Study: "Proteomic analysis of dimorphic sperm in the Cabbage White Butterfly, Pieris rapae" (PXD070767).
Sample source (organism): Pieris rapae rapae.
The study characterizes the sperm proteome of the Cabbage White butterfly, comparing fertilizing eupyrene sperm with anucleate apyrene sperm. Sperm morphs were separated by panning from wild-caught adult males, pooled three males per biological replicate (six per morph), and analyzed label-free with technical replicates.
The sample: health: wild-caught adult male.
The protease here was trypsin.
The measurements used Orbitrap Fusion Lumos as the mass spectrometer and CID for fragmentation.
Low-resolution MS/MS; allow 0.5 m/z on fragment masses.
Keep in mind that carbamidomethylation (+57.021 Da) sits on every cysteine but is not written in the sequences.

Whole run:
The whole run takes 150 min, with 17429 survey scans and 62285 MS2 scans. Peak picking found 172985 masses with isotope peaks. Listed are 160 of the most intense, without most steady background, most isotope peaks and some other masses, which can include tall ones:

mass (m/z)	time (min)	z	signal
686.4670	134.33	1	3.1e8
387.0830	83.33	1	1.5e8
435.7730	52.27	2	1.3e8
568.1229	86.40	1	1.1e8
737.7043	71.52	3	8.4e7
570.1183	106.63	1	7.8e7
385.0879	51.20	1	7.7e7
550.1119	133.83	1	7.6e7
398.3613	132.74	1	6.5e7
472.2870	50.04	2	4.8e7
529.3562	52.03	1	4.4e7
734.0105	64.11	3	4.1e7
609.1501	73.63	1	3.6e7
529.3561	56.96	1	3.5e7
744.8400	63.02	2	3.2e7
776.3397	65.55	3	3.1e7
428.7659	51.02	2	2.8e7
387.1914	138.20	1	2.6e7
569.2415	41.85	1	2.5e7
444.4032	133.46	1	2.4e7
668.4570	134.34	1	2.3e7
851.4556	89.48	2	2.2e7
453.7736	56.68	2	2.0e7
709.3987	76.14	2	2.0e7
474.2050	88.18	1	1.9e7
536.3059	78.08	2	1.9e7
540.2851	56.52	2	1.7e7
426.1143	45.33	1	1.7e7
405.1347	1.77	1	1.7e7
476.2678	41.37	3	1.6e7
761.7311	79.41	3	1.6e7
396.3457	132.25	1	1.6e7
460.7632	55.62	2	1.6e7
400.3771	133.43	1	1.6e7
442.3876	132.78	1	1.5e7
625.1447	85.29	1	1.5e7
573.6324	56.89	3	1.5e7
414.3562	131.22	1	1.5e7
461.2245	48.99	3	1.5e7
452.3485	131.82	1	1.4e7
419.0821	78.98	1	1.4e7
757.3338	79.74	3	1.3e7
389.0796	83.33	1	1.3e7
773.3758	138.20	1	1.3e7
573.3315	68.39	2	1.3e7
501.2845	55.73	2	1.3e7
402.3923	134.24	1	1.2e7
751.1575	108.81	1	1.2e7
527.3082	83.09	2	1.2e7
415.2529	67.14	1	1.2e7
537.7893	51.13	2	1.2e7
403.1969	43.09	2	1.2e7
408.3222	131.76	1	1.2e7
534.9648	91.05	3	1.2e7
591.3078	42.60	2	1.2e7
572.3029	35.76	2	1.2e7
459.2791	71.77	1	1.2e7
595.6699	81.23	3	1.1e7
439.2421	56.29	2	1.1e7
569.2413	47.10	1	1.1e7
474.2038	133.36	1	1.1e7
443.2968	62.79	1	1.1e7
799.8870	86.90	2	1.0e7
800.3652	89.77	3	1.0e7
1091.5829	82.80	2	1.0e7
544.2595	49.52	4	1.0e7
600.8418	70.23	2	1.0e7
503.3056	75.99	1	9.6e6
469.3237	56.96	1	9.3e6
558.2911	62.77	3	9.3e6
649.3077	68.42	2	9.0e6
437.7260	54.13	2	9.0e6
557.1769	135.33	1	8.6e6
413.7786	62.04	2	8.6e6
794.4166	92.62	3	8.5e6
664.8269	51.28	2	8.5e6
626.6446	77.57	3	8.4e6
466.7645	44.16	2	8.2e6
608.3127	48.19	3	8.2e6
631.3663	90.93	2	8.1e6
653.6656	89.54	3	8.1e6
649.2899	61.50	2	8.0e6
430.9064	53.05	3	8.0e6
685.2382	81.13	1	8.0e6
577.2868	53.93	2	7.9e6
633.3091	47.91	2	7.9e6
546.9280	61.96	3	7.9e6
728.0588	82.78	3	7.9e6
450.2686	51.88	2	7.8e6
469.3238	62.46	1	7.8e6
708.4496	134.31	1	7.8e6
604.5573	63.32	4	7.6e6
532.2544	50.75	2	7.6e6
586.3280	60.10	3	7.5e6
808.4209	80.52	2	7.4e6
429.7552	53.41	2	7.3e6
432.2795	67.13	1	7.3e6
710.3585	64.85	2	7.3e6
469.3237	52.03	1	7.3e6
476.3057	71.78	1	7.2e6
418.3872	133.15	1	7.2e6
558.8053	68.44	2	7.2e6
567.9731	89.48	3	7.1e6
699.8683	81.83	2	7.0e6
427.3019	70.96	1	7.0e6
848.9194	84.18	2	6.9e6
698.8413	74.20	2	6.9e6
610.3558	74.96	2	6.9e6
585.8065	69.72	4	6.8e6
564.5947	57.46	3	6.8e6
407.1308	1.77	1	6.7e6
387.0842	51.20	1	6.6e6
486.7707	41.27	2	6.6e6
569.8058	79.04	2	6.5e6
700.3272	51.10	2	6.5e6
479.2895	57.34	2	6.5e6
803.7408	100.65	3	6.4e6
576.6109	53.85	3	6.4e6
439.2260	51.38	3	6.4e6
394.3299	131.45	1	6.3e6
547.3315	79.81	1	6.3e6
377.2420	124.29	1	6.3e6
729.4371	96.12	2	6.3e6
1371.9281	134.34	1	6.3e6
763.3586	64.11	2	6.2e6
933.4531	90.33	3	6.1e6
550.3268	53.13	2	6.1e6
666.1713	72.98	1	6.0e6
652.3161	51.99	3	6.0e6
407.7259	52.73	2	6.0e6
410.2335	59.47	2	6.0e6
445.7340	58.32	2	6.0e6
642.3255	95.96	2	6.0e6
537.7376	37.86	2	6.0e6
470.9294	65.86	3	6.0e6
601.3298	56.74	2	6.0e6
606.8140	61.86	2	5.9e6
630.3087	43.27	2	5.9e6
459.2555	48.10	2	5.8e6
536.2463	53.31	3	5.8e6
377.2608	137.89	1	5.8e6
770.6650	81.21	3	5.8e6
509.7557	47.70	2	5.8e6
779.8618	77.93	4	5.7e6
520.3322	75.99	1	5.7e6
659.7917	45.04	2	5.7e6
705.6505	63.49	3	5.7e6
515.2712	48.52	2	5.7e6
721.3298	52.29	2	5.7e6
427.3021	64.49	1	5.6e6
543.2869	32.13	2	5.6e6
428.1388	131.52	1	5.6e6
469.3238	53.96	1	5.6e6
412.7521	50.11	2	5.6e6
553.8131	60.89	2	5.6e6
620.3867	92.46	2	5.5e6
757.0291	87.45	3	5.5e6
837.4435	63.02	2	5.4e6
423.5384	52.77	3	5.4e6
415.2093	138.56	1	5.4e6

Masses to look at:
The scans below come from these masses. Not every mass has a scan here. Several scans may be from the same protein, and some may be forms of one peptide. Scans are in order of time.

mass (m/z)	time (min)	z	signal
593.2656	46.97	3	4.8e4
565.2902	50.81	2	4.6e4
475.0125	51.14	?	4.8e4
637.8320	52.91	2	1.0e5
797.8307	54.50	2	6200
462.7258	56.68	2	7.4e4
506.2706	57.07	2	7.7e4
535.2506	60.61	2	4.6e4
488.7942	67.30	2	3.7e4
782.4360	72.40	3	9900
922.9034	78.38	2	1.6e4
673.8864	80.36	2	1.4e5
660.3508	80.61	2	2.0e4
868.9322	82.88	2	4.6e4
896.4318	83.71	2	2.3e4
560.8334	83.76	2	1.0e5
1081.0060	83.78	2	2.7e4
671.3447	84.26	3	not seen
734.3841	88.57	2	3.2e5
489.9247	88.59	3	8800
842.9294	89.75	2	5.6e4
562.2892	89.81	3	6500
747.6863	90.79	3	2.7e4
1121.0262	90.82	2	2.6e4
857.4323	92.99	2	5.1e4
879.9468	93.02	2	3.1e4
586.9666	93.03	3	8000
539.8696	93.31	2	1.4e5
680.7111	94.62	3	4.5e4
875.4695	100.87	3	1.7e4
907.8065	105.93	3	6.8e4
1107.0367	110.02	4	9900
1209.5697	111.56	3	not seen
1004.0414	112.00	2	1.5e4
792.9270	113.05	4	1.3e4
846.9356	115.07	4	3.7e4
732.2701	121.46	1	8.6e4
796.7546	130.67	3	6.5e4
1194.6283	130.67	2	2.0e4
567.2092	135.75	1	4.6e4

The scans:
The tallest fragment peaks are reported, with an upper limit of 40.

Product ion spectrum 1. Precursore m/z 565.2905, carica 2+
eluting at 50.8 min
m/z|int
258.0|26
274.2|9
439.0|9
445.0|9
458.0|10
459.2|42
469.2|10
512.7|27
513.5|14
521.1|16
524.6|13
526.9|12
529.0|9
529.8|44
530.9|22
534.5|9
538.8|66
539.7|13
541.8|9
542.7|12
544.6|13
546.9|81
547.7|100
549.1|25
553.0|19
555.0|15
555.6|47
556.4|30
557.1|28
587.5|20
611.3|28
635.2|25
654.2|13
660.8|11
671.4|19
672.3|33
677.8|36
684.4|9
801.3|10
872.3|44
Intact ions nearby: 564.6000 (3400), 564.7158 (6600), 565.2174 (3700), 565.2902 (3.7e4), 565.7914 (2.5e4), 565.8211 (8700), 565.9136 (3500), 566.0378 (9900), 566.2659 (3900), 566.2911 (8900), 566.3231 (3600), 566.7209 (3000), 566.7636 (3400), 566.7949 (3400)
Peak assignments:
258.0  b2
274.2  y2
458.0  b4
459.2  y4
529.8  y9^2
654.2  b6-NH3
671.4  b6
672.3  y6
801.3  y7
872.3  y8
Candidate: AWAENVGQVR [very high, 99%]
From: AAA+ ATPase domain-containing protein (PMACD_LOCUS3032, A0A821NVF4, Pieris macdunnoughi)

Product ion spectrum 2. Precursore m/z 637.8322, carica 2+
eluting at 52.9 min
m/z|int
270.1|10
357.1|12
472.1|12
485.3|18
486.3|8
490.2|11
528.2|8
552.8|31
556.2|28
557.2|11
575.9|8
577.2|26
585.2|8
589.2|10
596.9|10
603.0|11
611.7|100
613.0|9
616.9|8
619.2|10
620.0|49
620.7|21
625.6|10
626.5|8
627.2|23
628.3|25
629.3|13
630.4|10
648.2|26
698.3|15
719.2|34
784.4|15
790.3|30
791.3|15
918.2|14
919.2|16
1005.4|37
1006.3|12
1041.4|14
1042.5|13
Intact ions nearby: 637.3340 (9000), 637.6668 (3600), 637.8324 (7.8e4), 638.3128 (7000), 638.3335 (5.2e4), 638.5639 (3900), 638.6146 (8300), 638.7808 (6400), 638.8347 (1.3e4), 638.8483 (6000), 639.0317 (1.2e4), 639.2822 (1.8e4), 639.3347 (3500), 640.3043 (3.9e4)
Peak assignments:
270.1  b3
357.1  b4
485.3  b6
552.8  y12^2
556.2  b7
557.2  b7 13C
577.2  y5
627.2  b8
648.2  y6
698.3  b9
719.2  y7
790.3  y8
791.3  y8 13C
918.2  y10
1005.4  y11
1006.3  y11 13C
1041.4  b12
Candidate: GLVSGAAAADDISK [very high, 99%]
From: Inorganic pyrophosphatase (PIBRA_LOCUS12151, A0A9P0TS24, Pieris brassicae)

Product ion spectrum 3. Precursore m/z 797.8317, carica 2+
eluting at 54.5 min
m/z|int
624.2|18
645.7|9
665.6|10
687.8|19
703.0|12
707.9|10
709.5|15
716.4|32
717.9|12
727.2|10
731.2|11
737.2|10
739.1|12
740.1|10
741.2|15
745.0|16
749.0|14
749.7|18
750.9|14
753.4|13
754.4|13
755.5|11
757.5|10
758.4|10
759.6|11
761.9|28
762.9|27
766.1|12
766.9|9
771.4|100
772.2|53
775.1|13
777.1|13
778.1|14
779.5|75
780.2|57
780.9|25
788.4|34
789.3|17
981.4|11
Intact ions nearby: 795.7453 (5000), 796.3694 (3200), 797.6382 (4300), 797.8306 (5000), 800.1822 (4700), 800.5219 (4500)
Peak assignments:
624.2  y5
737.2  y6
788.4  prec-H2O^2
981.4  y8
Candidate: GYTYEDEITCSEK [high, 90%]
From: Acireductone dioxygenase (PIBRA_LOCUS1482, A0A9P0X1F7, Pieris brassicae)

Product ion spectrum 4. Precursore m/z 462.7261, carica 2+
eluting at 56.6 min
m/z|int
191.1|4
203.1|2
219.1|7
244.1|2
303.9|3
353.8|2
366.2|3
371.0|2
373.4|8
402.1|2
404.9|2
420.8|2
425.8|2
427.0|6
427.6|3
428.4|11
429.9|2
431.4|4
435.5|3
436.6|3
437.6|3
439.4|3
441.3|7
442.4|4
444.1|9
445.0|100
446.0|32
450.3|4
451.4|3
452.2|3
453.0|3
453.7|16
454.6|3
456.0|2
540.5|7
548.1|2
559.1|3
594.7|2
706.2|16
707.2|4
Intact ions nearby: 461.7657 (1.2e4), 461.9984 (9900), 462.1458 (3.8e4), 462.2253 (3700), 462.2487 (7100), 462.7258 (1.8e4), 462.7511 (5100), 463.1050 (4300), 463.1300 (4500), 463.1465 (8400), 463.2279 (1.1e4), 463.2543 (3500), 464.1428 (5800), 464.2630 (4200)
Peak assignments:
191.1  a2
219.1  b2
244.1  y2
366.2  b3
444.1  y4
453.7  prec-H2O^2
559.1  y5
706.2  y6
707.2  y6 13C
Candidate: FAFDAEPK [very high, 99%]
From: Inorganic pyrophosphatase (PIBRA_LOCUS12151, A0A9P0TS24, Pieris brassicae)

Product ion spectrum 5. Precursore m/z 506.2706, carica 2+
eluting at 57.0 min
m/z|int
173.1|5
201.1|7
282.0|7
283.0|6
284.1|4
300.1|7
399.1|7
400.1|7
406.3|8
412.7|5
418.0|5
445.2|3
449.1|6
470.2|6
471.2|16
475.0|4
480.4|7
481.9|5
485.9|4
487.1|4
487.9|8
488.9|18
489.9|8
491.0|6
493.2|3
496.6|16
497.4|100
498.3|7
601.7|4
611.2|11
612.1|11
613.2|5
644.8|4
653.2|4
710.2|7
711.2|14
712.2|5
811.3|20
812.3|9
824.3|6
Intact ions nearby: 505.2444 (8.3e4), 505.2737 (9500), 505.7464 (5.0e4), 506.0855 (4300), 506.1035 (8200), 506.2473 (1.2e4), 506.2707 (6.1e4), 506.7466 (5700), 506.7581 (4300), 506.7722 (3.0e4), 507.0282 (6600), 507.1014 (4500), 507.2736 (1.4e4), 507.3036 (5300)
Peak assignments:
173.1  a2
201.1  b2
497.4  prec-H2O^2
653.2  y5
710.2  y6
811.3  y7
812.3  y7 13C
Candidate: SLTGYLETK [very high, 98%]
From: AAA+ ATPase domain-containing protein (PMACD_LOCUS3032, A0A821NVF4, Pieris macdunnoughi)

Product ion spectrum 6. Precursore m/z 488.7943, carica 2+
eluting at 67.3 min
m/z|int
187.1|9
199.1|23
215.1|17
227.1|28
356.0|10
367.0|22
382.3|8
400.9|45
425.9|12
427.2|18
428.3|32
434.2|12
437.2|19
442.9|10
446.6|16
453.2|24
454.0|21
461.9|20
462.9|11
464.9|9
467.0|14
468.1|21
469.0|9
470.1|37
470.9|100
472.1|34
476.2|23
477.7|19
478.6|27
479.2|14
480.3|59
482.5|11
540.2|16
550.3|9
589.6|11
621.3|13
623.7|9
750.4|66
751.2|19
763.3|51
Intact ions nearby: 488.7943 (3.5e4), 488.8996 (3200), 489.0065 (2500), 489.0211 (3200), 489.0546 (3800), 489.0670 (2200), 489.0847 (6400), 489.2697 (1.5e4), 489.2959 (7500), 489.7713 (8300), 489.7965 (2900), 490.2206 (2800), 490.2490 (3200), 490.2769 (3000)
Peak assignments:
199.1  a2
227.1  b2
427.2  b4
437.2  y3
540.2  b5
550.3  y4
621.3  y5
750.4  y6
751.2  y6 13C
Candidate: LLEAIYVR [high, 95%]
From: AAA+ ATPase domain-containing protein (PMACD_LOCUS3032, A0A821NVF4, Pieris macdunnoughi)

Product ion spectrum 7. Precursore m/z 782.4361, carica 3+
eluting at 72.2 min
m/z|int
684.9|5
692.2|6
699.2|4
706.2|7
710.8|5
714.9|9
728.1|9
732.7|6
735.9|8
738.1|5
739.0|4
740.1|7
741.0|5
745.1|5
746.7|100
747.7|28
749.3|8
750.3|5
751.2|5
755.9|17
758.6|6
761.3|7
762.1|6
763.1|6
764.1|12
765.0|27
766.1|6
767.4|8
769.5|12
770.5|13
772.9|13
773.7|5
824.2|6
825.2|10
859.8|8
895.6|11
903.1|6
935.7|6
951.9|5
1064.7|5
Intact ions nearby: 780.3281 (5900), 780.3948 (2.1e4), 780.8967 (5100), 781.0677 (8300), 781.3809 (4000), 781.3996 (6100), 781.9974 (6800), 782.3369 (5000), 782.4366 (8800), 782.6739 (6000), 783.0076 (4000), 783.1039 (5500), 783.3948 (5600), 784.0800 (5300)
Peak assignments:
769.5  b10
859.8  y17^2
895.6  y18^2
Candidate: SAAAAALAAAPPAALPQPLPPHVDK [high, 90%]
From: a variant or close relative of Inorganic pyrophosphatase (PIBRA_LOCUS12151, A0A9P0TS24, Pieris brassicae)

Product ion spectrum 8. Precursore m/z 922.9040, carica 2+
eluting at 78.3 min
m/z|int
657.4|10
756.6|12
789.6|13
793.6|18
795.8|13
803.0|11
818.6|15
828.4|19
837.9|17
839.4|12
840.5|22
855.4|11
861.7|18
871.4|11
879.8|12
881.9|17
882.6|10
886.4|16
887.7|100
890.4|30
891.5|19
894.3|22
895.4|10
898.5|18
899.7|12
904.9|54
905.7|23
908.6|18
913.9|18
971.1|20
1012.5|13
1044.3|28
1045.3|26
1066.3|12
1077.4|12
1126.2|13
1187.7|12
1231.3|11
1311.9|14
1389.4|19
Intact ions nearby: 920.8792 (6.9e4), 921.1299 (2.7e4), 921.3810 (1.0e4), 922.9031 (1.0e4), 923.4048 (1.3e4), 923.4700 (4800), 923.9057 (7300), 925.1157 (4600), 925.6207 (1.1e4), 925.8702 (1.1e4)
Peak assignments:
837.9  y14^2
840.5  b9-H2O
913.9  prec-H2O^2
1044.3  y8
Candidate: GLAQSGTWGCFDEFNR [low, 60%]; another sequence or form [low, 40%]
From: AAA+ ATPase domain-containing protein (PMACD_LOCUS3032, A0A821NVF4, Pieris macdunnoughi), if the peptide is right

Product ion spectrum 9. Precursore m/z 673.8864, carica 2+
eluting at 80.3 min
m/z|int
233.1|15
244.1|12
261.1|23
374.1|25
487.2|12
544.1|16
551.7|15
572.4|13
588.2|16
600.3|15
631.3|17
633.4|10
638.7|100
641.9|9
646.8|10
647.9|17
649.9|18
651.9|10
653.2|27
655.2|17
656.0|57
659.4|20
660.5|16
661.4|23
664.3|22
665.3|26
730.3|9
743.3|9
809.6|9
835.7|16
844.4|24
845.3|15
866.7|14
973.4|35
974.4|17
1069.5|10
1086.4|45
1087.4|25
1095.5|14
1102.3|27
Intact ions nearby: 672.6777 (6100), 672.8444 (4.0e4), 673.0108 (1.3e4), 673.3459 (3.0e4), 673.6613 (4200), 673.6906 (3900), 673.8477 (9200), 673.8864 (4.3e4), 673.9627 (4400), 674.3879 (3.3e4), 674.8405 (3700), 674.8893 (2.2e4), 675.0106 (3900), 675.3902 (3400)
Peak assignments:
233.1  a2
261.1  y2 or b2
374.1  y3 or b3
487.2  y4
588.2  y5
600.3  b5-NH3 or y11^2
659.4  y6
730.3  y7
844.4  y8
845.3  y8 13C
973.4  y9
974.4  y9 13C
1069.5  b10-NH3 or y10-NH3
1086.4  y10
1087.4  y10 13C
Candidate: FLLENAATIINK [very high, 99%]
From: AAA+ ATPase domain-containing protein (PMACD_LOCUS3032, A0A821NVF4, Pieris macdunnoughi)

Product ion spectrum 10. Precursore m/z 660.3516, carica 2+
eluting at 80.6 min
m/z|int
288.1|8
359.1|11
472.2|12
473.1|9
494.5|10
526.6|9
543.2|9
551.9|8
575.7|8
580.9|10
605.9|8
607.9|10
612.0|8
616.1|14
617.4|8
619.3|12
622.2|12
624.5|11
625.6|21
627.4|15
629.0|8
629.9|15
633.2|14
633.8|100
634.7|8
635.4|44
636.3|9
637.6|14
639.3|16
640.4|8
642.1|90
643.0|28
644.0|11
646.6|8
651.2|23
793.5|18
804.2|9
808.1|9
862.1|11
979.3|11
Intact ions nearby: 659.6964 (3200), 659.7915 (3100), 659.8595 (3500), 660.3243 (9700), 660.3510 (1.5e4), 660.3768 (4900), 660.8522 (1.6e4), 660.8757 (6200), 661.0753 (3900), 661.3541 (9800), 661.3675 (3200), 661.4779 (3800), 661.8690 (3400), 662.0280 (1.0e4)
Peak assignments:
359.1  b4 or y3
472.2  y4
543.2  y5
651.2  prec-H2O^2
Candidate: EASAAEAFAIALR [high, 90%]
From: T-complex protein 1 subunit beta (PIBRA_LOCUS9718, A0A9P0XG64, Pieris brassicae)

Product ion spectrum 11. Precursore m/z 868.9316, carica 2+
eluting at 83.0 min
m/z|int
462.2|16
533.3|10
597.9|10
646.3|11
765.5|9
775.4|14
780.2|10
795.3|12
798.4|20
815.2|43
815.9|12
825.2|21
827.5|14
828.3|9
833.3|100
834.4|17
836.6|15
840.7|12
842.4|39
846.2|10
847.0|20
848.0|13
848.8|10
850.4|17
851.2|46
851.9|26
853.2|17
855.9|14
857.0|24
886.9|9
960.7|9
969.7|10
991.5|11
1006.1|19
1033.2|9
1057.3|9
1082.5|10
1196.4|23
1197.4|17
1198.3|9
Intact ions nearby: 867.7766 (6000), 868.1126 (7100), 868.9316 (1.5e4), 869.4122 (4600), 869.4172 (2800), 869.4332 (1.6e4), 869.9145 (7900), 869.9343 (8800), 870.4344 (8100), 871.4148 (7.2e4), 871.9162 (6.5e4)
Peak assignments:
462.2  y4
533.3  y5
646.3  y6
775.4  y7
833.3  b7
834.4  b7 13C
1033.2  y9
1196.4  y10
1197.4  y10 13C
Candidate: INLSLYEEELADAEK [very high, 99%]
From: AAA+ ATPase domain-containing protein (PMACD_LOCUS3032, A0A821NVF4, Pieris macdunnoughi)

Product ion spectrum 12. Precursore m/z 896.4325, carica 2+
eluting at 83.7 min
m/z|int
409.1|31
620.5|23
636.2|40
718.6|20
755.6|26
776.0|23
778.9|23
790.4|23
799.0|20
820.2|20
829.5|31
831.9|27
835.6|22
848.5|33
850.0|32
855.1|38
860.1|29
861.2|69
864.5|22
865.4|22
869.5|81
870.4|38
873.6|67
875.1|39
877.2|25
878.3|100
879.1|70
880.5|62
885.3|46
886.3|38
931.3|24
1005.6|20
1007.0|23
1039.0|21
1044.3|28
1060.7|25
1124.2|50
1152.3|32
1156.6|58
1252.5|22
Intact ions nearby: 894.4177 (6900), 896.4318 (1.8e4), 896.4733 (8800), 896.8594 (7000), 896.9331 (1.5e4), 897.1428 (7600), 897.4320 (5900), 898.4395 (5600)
Peak assignments:
409.1  b4-H2O
636.2  y5
755.6  b7
831.9  y15^2
1156.6  b11
1252.5  y11
Candidate: ELLALQSGNDDPFNMK [high, 90%]
From: Cytochrome c oxidase polypeptide Vb (PIBRA_LOCUS4328, A0A9P0T997, Pieris brassicae)

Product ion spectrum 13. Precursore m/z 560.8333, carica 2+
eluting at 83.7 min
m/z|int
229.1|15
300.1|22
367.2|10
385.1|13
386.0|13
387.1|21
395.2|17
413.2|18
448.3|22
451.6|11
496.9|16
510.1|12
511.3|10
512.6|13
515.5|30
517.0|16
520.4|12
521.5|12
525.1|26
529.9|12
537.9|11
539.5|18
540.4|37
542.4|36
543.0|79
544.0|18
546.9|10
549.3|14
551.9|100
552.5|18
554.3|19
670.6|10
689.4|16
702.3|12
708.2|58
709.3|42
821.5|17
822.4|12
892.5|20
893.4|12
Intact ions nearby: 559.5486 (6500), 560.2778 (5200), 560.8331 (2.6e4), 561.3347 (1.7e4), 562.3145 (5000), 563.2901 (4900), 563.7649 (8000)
Peak assignments:
229.1  b2
300.1  b3
385.1  a4
395.2  b4-H2O
413.2  b4
448.3  y4
551.9  prec-H2O^2
708.2  y6
821.5  y7
822.4  y7 13C
892.5  y8
893.4  y8 13C
Candidate: IDAIFLSITK [high, 90%]
From: AAA+ ATPase domain-containing protein (PMACD_LOCUS3032, A0A821NVF4, Pieris macdunnoughi)

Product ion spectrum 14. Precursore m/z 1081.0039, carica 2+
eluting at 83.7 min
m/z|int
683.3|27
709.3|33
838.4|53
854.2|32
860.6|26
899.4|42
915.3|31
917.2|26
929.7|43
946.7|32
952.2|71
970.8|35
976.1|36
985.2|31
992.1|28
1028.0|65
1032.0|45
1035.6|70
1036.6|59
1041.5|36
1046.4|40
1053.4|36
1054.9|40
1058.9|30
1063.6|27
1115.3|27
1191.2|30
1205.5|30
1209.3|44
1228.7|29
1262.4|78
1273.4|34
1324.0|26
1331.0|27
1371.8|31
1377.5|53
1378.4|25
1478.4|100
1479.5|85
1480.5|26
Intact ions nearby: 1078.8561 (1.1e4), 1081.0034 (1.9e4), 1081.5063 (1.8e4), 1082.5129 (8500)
Peak assignments:
683.3  b6
709.3  y6
838.4  y7
899.4  b8
952.2  y8
1046.4  b9
1115.3  y9
1209.3  b10
1262.4  y10
1377.5  y11
1378.4  y11 13C
1478.4  y12
1479.5  y12 13C
Candidate: LLDNQVTDFYNEAYDNVK [high, 90%]
From: AAA+ ATPase domain-containing protein (PMACD_LOCUS3032, A0A821NVF4, Pieris macdunnoughi)

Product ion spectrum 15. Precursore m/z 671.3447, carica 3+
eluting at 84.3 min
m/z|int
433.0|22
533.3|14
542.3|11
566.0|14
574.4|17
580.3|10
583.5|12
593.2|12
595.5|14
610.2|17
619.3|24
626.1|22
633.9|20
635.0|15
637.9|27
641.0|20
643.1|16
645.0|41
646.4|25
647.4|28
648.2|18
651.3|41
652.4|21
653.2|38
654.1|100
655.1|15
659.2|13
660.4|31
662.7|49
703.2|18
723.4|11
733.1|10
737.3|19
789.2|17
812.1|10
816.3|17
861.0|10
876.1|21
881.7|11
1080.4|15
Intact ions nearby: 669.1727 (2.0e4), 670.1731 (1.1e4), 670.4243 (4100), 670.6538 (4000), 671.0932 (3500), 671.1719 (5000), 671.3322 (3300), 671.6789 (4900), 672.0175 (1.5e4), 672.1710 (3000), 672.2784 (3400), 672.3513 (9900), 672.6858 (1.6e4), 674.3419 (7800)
Peak assignments:
533.3  y5
610.2  b10-H2O^2
619.3  b10^2
646.4  y6 or y11-H2O^2
703.2  b6
812.1  y14^2
816.3  b7
Candidate: FKINLSLYEEELADAEK [high, 90%]
From: AAA+ ATPase domain-containing protein (PMACD_LOCUS3032, A0A821NVF4, Pieris macdunnoughi)

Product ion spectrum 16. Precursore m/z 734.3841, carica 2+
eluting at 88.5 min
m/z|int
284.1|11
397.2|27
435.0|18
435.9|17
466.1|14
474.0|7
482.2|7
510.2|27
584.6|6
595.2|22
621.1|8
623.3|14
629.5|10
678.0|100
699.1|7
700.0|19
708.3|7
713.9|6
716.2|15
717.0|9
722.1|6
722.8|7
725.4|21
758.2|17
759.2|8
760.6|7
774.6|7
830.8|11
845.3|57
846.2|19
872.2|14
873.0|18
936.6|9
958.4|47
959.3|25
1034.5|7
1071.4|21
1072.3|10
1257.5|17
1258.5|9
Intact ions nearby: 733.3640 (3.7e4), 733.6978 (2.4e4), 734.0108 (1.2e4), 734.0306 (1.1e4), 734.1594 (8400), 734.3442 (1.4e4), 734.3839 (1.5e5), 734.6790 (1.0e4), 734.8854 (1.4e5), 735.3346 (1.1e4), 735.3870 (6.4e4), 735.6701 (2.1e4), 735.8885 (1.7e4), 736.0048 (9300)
Peak assignments:
397.2  b3
466.1  y3
482.2  a4
510.2  b4
595.2  y4
623.3  b5
629.5  y9^2
678.0  y10^2
725.4  prec-H2O^2
758.2  y5
759.2  y5 13C
845.3  y6
846.2  y6 13C
958.4  y7
959.3  y7 13C
1071.4  y8
1072.3  y8 13C
1257.5  y9
1258.5  y9 13C
Candidate: IPWLLSYEYQR [very high, 99%]
From: Uncharacterized protein (PIBRA_LOCUS2853, A0A9P0TAN3, Pieris brassicae)

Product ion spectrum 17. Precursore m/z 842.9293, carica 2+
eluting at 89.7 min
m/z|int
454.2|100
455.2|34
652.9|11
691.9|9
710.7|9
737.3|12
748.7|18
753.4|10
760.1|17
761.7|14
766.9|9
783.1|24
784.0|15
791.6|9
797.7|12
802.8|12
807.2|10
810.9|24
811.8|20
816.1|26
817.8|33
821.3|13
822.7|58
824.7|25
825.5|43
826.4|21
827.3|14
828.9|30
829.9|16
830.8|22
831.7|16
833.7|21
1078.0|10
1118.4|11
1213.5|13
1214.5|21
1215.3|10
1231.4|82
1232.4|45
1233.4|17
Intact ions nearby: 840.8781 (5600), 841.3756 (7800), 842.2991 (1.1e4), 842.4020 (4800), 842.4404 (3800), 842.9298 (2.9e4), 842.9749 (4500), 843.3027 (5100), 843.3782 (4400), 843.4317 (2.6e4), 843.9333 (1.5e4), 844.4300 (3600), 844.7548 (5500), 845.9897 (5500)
Peak assignments:
454.2  y4
455.2  y4 13C
753.4  y6
833.7  prec-H2O^2
1118.4  b9
1213.5  b10-H2O
1214.5  b10-NH3
1215.3  b10-NH3 13C
1231.4  b10
1232.4  b10 13C
Candidate: NCVVLCDAWLPPLK [high, 90%]
From: AAA+ ATPase domain-containing protein (PMACD_LOCUS3032, A0A821NVF4, Pieris macdunnoughi)

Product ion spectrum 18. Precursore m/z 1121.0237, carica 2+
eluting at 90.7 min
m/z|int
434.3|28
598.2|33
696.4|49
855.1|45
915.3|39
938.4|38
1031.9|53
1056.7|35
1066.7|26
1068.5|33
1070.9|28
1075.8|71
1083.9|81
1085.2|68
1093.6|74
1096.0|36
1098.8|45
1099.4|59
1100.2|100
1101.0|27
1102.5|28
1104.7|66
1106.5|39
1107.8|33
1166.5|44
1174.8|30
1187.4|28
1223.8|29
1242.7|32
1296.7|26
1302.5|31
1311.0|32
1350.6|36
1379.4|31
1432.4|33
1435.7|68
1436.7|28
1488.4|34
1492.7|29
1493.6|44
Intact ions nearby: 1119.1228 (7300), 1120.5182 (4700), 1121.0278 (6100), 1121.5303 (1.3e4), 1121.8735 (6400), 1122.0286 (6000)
Peak assignments:
434.3  y4
696.4  y6
938.4  y8
1070.9  y19^2
1166.5  y10
1435.7  y13
1436.7  y13 13C
1492.7  y14
Candidate: TTSLCWGGPDLDELYVTTGR [high, 90%]
From: SMP-30/Gluconolactonase/LRE-like region domain-containing protein (PIBRA_LOCUS4645, A0A9P0X9B8, Pieris brassicae)

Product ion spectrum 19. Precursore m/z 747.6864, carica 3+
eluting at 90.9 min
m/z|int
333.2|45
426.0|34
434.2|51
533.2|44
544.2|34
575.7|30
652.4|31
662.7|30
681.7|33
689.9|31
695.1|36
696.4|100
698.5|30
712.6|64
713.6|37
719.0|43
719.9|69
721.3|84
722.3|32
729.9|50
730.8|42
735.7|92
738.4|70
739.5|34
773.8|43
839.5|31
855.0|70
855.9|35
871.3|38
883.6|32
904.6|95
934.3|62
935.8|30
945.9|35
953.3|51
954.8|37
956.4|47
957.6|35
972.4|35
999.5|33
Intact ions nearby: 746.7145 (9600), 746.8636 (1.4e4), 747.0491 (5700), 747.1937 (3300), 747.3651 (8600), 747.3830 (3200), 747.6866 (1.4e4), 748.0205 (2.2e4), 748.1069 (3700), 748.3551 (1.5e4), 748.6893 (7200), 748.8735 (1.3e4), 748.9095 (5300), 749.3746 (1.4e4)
Peak assignments:
333.2  y3
434.2  y4
533.2  y5
652.4  b12^2
689.9  y12^2
696.4  y6
773.8  b14^2
855.0  b15^2
904.6  b16^2
Candidate: TTSLCWGGPDLDELYVTTGR [high, 90%]
From: SMP-30/Gluconolactonase/LRE-like region domain-containing protein (PIBRA_LOCUS4645, A0A9P0X9B8, Pieris brassicae)

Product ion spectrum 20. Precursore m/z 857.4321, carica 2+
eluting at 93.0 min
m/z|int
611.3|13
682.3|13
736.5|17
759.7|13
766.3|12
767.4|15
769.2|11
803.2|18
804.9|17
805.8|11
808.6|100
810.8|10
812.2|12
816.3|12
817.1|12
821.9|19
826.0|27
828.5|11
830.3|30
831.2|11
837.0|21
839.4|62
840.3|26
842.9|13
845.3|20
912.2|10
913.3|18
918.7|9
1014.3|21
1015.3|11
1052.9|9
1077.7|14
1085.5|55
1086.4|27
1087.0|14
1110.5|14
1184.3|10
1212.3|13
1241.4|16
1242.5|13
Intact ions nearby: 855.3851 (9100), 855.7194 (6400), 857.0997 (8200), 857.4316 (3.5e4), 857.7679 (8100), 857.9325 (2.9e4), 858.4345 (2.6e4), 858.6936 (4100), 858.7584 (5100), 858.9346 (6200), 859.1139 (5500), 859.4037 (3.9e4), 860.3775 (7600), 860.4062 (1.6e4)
Peak assignments:
611.3  b6-H2O
682.3  b7-H2O
736.5  y13^2
766.3  y6
913.3  y7
1014.3  y8
1015.3  y8 13C
1085.5  y9
1086.4  y9 13C
1184.3  y10
1241.4  y11
1242.5  y11 13C
Candidate: ELTEGVATFYEDVLK [very high, 99%]
From: AAA+ ATPase domain-containing protein (PMACD_LOCUS3032, A0A821NVF4, Pieris macdunnoughi)

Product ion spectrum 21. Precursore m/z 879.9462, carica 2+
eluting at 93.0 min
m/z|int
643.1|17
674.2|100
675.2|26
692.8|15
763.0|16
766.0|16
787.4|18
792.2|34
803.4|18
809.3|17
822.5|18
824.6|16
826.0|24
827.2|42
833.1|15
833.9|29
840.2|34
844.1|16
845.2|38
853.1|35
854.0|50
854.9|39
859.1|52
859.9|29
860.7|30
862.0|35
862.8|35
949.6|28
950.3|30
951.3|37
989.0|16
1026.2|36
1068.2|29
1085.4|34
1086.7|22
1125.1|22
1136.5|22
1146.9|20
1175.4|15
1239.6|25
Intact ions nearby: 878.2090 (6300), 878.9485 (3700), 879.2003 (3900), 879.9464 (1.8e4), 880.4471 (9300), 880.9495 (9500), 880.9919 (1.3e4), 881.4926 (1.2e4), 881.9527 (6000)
Peak assignments:
674.2  y5
675.2  y5 13C
787.4  y6
809.3  b7
950.3  y7
1085.4  b9
1136.5  y9
Candidate: YVVNFSVYIPECIR [high, 90%]
From: AAA+ ATPase domain-containing protein (PMACD_LOCUS3032, A0A821NVF4, Pieris macdunnoughi)

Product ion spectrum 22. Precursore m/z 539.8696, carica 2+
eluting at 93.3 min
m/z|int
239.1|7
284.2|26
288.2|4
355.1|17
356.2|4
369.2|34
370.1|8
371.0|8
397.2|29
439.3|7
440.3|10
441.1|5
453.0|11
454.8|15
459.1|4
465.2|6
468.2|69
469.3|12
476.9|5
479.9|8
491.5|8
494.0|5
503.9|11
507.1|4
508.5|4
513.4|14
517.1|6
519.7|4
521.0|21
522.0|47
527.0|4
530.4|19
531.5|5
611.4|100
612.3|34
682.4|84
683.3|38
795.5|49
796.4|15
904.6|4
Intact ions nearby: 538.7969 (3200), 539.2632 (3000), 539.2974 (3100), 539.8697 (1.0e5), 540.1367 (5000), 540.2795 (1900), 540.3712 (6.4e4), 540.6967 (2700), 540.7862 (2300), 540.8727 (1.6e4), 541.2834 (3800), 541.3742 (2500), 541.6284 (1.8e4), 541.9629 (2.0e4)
Peak assignments:
284.2  b3
288.2  y2
369.2  a4
397.2  b4
440.3  a5
454.8  y8^2
468.2  b5
469.3  b5 13C
611.4  y5
612.3  y5 13C
682.4  y6
683.3  y6 13C
795.5  y7
796.4  y7 13C
904.6  b9
Candidate: LGLIAPLLIR [very high, 99%]
From: AAA+ ATPase domain-containing protein (PMACD_LOCUS3032, A0A821NVF4, Pieris macdunnoughi)

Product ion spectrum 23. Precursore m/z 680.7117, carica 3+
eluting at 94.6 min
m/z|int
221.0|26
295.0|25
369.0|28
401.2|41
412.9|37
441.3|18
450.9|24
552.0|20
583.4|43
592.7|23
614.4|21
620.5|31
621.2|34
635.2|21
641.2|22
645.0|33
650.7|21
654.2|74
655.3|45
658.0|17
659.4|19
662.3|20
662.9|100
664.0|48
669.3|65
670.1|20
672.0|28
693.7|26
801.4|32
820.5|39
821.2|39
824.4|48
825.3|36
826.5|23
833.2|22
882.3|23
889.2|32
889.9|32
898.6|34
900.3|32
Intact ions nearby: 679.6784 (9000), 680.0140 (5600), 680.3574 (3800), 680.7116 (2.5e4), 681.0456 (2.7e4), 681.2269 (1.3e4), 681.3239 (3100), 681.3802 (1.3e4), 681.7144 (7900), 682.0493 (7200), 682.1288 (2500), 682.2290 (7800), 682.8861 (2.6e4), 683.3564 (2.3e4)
Peak assignments:
401.2  y3
412.9  y7^2
552.0  b10^2
583.4  b5
614.4  y5
620.5  y11^2
654.2  b6
693.7  y12^2
801.4  b7
820.5  b15^2
824.4  y7
900.3  b8
Candidate: VQQVQAFVDSNPLNVIIR [high, 90%]
From: AAA+ ATPase domain-containing protein (PMACD_LOCUS3032, A0A821NVF4, Pieris macdunnoughi)

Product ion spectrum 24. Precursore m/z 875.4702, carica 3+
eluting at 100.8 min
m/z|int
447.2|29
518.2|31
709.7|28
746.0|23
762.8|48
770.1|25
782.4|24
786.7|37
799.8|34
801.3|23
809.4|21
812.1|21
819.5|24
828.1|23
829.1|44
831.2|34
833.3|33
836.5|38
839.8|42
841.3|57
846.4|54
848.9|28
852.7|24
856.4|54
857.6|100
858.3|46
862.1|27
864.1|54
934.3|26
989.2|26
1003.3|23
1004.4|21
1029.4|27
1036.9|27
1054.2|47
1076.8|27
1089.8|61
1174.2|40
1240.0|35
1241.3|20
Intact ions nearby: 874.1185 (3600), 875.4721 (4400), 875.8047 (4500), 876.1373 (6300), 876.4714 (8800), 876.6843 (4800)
Peak assignments:
447.2  y4
518.2  y5
801.3  b14^2
1054.2  b18^2
1089.8  b19^2
1240.0  b22^2
Candidate: IYKDAIATQEILLENFMIASVNK [high, 90%]
From: AAA+ ATPase domain-containing protein (PMACD_LOCUS3032, A0A821NVF4, Pieris macdunnoughi)

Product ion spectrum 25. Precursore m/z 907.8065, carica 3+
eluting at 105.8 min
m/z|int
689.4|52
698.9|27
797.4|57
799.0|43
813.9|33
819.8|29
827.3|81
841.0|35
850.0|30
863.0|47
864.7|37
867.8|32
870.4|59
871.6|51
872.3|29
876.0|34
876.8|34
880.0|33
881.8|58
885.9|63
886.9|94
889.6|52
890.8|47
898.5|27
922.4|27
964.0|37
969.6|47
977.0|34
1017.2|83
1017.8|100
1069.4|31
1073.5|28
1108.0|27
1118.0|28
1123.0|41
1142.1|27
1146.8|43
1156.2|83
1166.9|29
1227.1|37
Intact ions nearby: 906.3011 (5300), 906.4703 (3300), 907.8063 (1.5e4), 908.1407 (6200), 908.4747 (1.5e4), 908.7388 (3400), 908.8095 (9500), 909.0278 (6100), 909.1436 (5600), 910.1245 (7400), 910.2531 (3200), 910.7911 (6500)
Peak assignments:
689.4  b6
827.3  b15^2
922.4  y7
1017.2  y17^2
1069.4  y8
1073.5  y18^2
Candidate: SLLVYLPEQAVDPNIFYEENLVR [low, 45%]; another sequence or form [low, 55%]
From: AAA+ ATPase domain-containing protein (PMACD_LOCUS3032, A0A821NVF4, Pieris macdunnoughi), if the peptide is right

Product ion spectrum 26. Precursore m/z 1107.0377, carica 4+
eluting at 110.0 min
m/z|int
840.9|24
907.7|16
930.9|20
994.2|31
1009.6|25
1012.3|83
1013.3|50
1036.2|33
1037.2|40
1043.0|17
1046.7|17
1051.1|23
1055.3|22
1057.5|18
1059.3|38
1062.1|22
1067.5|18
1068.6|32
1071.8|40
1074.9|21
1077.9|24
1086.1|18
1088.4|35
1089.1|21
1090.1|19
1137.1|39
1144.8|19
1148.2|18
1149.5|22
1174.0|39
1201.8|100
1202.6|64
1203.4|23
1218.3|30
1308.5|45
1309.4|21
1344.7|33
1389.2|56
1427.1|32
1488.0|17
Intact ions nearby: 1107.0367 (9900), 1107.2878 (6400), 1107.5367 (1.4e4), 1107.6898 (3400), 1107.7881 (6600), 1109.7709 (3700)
Peak assignments:
1036.2  y18^2
1057.5  b9-NH3
1068.6  b19-H2O^2
1071.8  y19^2
1077.9  b19^2
1201.8  y21^2
1308.5  y23^2
Candidate: LMNCVLDVESDTFTLANVMEAPLLQNKEDVEDICISAVK picked at isotope +1 [low, 45%]; LMNCVLDVESDTFTLAN(deam)VMEAPLLQNKEDVEDICISAVK [very low, 5%]; LMN(deam)CVLDVESDTFTLANVMEAPLLQNKEDVEDICISAVK [very low, 5%]; another sequence or form [low, 45%]
Deamidation and a 13C precursor both add about 1 Da.
From: AAA+ ATPase domain-containing protein (PMACD_LOCUS3032, A0A821NVF4, Pieris macdunnoughi), if the peptide is right

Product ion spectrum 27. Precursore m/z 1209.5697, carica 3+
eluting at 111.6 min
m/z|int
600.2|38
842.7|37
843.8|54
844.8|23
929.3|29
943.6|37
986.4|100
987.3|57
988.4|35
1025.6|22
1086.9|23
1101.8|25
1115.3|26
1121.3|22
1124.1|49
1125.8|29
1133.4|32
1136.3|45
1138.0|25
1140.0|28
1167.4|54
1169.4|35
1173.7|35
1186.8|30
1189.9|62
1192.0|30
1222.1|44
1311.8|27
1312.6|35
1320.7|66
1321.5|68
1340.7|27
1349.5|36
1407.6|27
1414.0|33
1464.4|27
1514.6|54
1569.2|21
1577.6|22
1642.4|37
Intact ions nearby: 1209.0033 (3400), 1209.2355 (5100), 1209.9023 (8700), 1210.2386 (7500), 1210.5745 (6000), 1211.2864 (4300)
Peak assignments:
600.2  y6
929.3  y9
986.4  y10
987.3  y10 13C
1086.9  y20^2
1133.4  y11
1136.3  y21^2
1320.7  b23^2
1349.5  b24^2
1577.6  y29^2
Candidate: ELTEGVATFYEDVLKFDADYDAFGPMTPGLSAR picked at isotope +1 [low, 60%]; another sequence or form [low, 40%]
From: AAA+ ATPase domain-containing protein (PMACD_LOCUS3032, A0A821NVF4, Pieris macdunnoughi), if the peptide is right

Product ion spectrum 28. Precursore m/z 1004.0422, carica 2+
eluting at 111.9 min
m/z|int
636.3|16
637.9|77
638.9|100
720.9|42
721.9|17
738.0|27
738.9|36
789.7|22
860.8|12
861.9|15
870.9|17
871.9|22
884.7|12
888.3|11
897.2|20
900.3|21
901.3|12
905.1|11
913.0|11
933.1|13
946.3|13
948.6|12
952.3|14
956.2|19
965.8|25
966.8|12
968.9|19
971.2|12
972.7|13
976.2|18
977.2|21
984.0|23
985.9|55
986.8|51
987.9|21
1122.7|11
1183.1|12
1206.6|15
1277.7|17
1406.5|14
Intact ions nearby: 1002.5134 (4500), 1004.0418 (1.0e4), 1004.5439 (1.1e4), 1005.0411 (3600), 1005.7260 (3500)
Peak assignments:
636.3  y5
900.3  y7
901.3  y7 13C
1277.7  y10
Candidate: IIDLFQTYITYYVLNK [low, 60%]; another sequence or form [low, 40%]
From: AAA+ ATPase domain-containing protein (PMACD_LOCUS3032, A0A821NVF4, Pieris macdunnoughi), if the peptide is right

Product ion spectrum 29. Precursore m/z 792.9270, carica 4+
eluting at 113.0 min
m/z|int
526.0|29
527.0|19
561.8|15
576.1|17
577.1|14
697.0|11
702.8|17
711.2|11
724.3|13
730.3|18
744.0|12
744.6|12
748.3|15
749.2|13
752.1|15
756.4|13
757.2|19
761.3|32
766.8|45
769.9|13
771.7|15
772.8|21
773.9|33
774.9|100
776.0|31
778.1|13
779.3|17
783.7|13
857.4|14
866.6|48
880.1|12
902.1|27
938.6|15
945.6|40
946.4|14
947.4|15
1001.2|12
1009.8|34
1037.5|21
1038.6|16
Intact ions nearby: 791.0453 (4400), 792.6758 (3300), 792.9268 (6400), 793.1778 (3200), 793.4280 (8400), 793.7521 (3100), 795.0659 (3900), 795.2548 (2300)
Peak assignments:
576.1  b10^2
866.6  y14^2
902.1  y15^2
945.6  y16^2
1009.8  y17^2
1037.5  b9
1038.6  b9 13C
Candidate: ILIKPTLEEIQSAFSQVVLNCIMDIHR picked at isotope +1 [moderate, 75%]; another sequence or form [very low, 25%]
From: a variant or close relative of AAA+ ATPase domain-containing protein (PMACD_LOCUS3032, A0A821NVF4, Pieris macdunnoughi), if the peptide is right

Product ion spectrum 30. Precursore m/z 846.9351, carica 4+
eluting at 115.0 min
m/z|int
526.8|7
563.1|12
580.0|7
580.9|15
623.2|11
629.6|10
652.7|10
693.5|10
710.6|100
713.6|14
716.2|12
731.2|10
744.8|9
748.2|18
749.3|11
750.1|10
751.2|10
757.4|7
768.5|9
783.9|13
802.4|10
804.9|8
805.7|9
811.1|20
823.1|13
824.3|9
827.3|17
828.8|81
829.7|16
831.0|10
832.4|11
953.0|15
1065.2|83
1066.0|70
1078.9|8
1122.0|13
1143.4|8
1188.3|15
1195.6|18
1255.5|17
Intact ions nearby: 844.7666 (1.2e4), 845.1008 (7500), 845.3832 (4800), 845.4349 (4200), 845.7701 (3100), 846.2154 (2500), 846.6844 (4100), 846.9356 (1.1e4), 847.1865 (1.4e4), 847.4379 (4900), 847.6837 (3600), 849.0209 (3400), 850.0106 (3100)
Peak assignments: nothing assigned
Candidate: no reliable match

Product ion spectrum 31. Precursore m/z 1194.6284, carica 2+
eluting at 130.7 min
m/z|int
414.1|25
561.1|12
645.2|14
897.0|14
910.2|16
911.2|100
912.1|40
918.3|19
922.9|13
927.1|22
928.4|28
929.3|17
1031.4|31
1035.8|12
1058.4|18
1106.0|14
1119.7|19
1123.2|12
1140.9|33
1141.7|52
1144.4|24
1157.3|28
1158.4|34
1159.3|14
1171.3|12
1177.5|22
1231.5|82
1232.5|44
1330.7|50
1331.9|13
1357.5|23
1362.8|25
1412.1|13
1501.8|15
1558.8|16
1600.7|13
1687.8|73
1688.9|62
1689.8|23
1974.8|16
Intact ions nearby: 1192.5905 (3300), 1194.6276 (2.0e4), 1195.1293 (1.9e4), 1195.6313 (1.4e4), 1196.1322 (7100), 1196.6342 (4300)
Peak assignments:
414.1  y4
561.1  y5
911.2  b8
912.1  b8 13C
918.3  y8
1031.4  y9
1058.4  b9
1144.4  y10
1157.3  b10
1231.5  y11
1232.5  y11 13C
1330.7  y12
1331.9  y12 13C
1357.5  b12
1687.8  y15
1688.9  y15 13C
1974.8  b17
Candidate: LVDEDEPLFVSLIEDLFPGIK [high, 90%]
From: AAA+ ATPase domain-containing protein (PMACD_LOCUS3032, A0A821NVF4, Pieris macdunnoughi)

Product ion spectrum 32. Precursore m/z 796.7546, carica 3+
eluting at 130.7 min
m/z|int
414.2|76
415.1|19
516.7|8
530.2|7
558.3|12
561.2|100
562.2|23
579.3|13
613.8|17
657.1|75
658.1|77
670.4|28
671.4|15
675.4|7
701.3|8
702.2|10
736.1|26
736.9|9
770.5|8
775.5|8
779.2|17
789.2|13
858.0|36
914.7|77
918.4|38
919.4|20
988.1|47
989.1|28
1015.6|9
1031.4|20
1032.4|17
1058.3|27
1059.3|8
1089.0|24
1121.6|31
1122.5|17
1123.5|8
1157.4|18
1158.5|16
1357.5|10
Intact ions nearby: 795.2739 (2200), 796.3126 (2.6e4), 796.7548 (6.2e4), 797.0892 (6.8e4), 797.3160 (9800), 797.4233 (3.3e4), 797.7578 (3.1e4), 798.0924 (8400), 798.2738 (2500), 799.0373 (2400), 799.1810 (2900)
The same neutral mass as scan 31, at another charge and at about the same time. Shared peaks include scan 31's b9, b10, b12, y4, y5 and y8.
Peak assignments:
414.2  y4
415.1  y4 13C
516.7  y9^2
530.2  b9^2
561.2  y5
562.2  y5 13C
579.3  b10^2
613.8  b11-H2O^2
670.4  b12-H2O^2
701.3  b6
736.1  b13^2
789.2  y7
858.0  b15^2
914.7  b16^2
918.4  y8
919.4  y8 13C
988.1  b17^2
1031.4  y9 or y18^2
1058.3  b9
1059.3  b9 13C
1089.0  y19^2
1121.6  b20^2
1157.4  b10
1158.5  b10 13C
1357.5  b12
Candidate: LVDEDEPLFVSLIEDLFPGIK [high, 90%]
From: AAA+ ATPase domain-containing protein (PMACD_LOCUS3032, A0A821NVF4, Pieris macdunnoughi)

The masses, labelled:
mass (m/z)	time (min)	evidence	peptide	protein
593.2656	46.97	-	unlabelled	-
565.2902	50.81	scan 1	AWAENVGQVR	AAA+ ATPase domain-containing protein (A0A821NVF4)
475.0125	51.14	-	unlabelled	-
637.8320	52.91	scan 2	GLVSGAAAADDISK	Inorganic pyrophosphatase (A0A9P0TS24)
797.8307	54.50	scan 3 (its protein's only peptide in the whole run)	GYTYEDEITCSEK	Acireductone dioxygenase (A0A9P0X1F7) (rests on one peptide)
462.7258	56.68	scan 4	FAFDAEPK	Inorganic pyrophosphatase (A0A9P0TS24)
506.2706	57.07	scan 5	SLTGYLETK	AAA+ ATPase domain-containing protein (A0A821NVF4)
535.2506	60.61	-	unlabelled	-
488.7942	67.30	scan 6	LLEAIYVR	AAA+ ATPase domain-containing protein (A0A821NVF4)
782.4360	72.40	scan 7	SAAAAALAAAPPAALPQPLPPHVDK	a variant or close relative of Inorganic pyrophosphatase (A0A9P0TS24)
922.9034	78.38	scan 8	GLAQSGTWGCFDEFNR (uncertain)	AAA+ ATPase domain-containing protein (A0A821NVF4), if the peptide is right
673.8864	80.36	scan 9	FLLENAATIINK	AAA+ ATPase domain-containing protein (A0A821NVF4)
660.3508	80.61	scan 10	EASAAEAFAIALR	T-complex protein 1 subunit beta (A0A9P0XG64)
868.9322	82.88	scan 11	INLSLYEEELADAEK	AAA+ ATPase domain-containing protein (A0A821NVF4)
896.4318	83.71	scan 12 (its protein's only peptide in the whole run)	ELLALQSGNDDPFNMK	Cytochrome c oxidase polypeptide Vb (A0A9P0T997) (rests on one peptide)
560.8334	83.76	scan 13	IDAIFLSITK	AAA+ ATPase domain-containing protein (A0A821NVF4)
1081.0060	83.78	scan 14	LLDNQVTDFYNEAYDNVK	AAA+ ATPase domain-containing protein (A0A821NVF4)
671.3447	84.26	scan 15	FKINLSLYEEELADAEK	AAA+ ATPase domain-containing protein (A0A821NVF4)
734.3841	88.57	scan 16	IPWLLSYEYQR	Uncharacterized protein (A0A9P0TAN3)
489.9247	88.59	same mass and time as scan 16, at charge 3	IPWLLSYEYQR	Uncharacterized protein (A0A9P0TAN3)
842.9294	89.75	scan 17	NCVVLCDAWLPPLK	AAA+ ATPase domain-containing protein (A0A821NVF4)
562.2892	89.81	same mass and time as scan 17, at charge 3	NCVVLCDAWLPPLK	AAA+ ATPase domain-containing protein (A0A821NVF4)
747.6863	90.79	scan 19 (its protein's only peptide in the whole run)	TTSLCWGGPDLDELYVTTGR	SMP-30/Gluconolactonase/LRE-like region domain-containing protein (A0A9P0X9B8) (rests on one peptide)
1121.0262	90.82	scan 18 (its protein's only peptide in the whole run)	TTSLCWGGPDLDELYVTTGR	SMP-30/Gluconolactonase/LRE-like region domain-containing protein (A0A9P0X9B8) (rests on one peptide)
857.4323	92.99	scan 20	ELTEGVATFYEDVLK	AAA+ ATPase domain-containing protein (A0A821NVF4)
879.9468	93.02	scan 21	YVVNFSVYIPECIR	AAA+ ATPase domain-containing protein (A0A821NVF4)
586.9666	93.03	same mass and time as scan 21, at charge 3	YVVNFSVYIPECIR	AAA+ ATPase domain-containing protein (A0A821NVF4)
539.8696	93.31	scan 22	LGLIAPLLIR	AAA+ ATPase domain-containing protein (A0A821NVF4)
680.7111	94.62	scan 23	VQQVQAFVDSNPLNVIIR	AAA+ ATPase domain-containing protein (A0A821NVF4)
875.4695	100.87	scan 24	IYKDAIATQEILLENFMIASVNK	AAA+ ATPase domain-containing protein (A0A821NVF4)
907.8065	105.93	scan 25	SLLVYLPEQAVDPNIFYEENLVR (only a guess)	AAA+ ATPase domain-containing protein (A0A821NVF4), if the peptide is right
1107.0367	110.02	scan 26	LMNCVLDVESDTFTLANVMEAPLLQNKEDVEDICISAVK picked at isotope +1 (only a guess)	AAA+ ATPase domain-containing protein (A0A821NVF4), if the peptide is right
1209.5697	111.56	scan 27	ELTEGVATFYEDVLKFDADYDAFGPMTPGLSAR picked at isotope +1 (uncertain)	AAA+ ATPase domain-containing protein (A0A821NVF4), if the peptide is right
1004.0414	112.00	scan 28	IIDLFQTYITYYVLNK (uncertain)	AAA+ ATPase domain-containing protein (A0A821NVF4), if the peptide is right
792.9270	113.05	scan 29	ILIKPTLEEIQSAFSQVVLNCIMDIHR picked at isotope +1 (uncertain)	a variant or close relative of AAA+ ATPase domain-containing protein (A0A821NVF4), if the peptide is right
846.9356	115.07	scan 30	unlabelled	-
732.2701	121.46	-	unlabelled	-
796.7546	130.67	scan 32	LVDEDEPLFVSLIEDLFPGIK	AAA+ ATPase domain-containing protein (A0A821NVF4)
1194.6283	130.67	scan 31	LVDEDEPLFVSLIEDLFPGIK	AAA+ ATPase domain-containing protein (A0A821NVF4)
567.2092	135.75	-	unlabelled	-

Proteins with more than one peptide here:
- Scans 1, 5, 6, 9, 11, 13, 14, 15, 17, 20, 21, 22, 23, 24, 31 and 32: 15 peptides of AAA+ ATPase domain-containing protein (PMACD_LOCUS3032, A0A821NVF4, Pieris macdunnoughi). These scans cover residues 127-138, 167-180, 308-324, 414-431, 624-646, 765-784, 791-804, 913-922, 1208-1225, 1385-1399, 1757-1765, 2247-2267 and 2503-2510 of its 4680 residues. Scans 8, 25, 26, 27, 28 and 29 may belong here too.
- Scans 2, 4 and 7: 3 peptides of Inorganic pyrophosphatase (PIBRA_LOCUS12151, A0A9P0TS24, Pieris brassicae) or of its close relatives.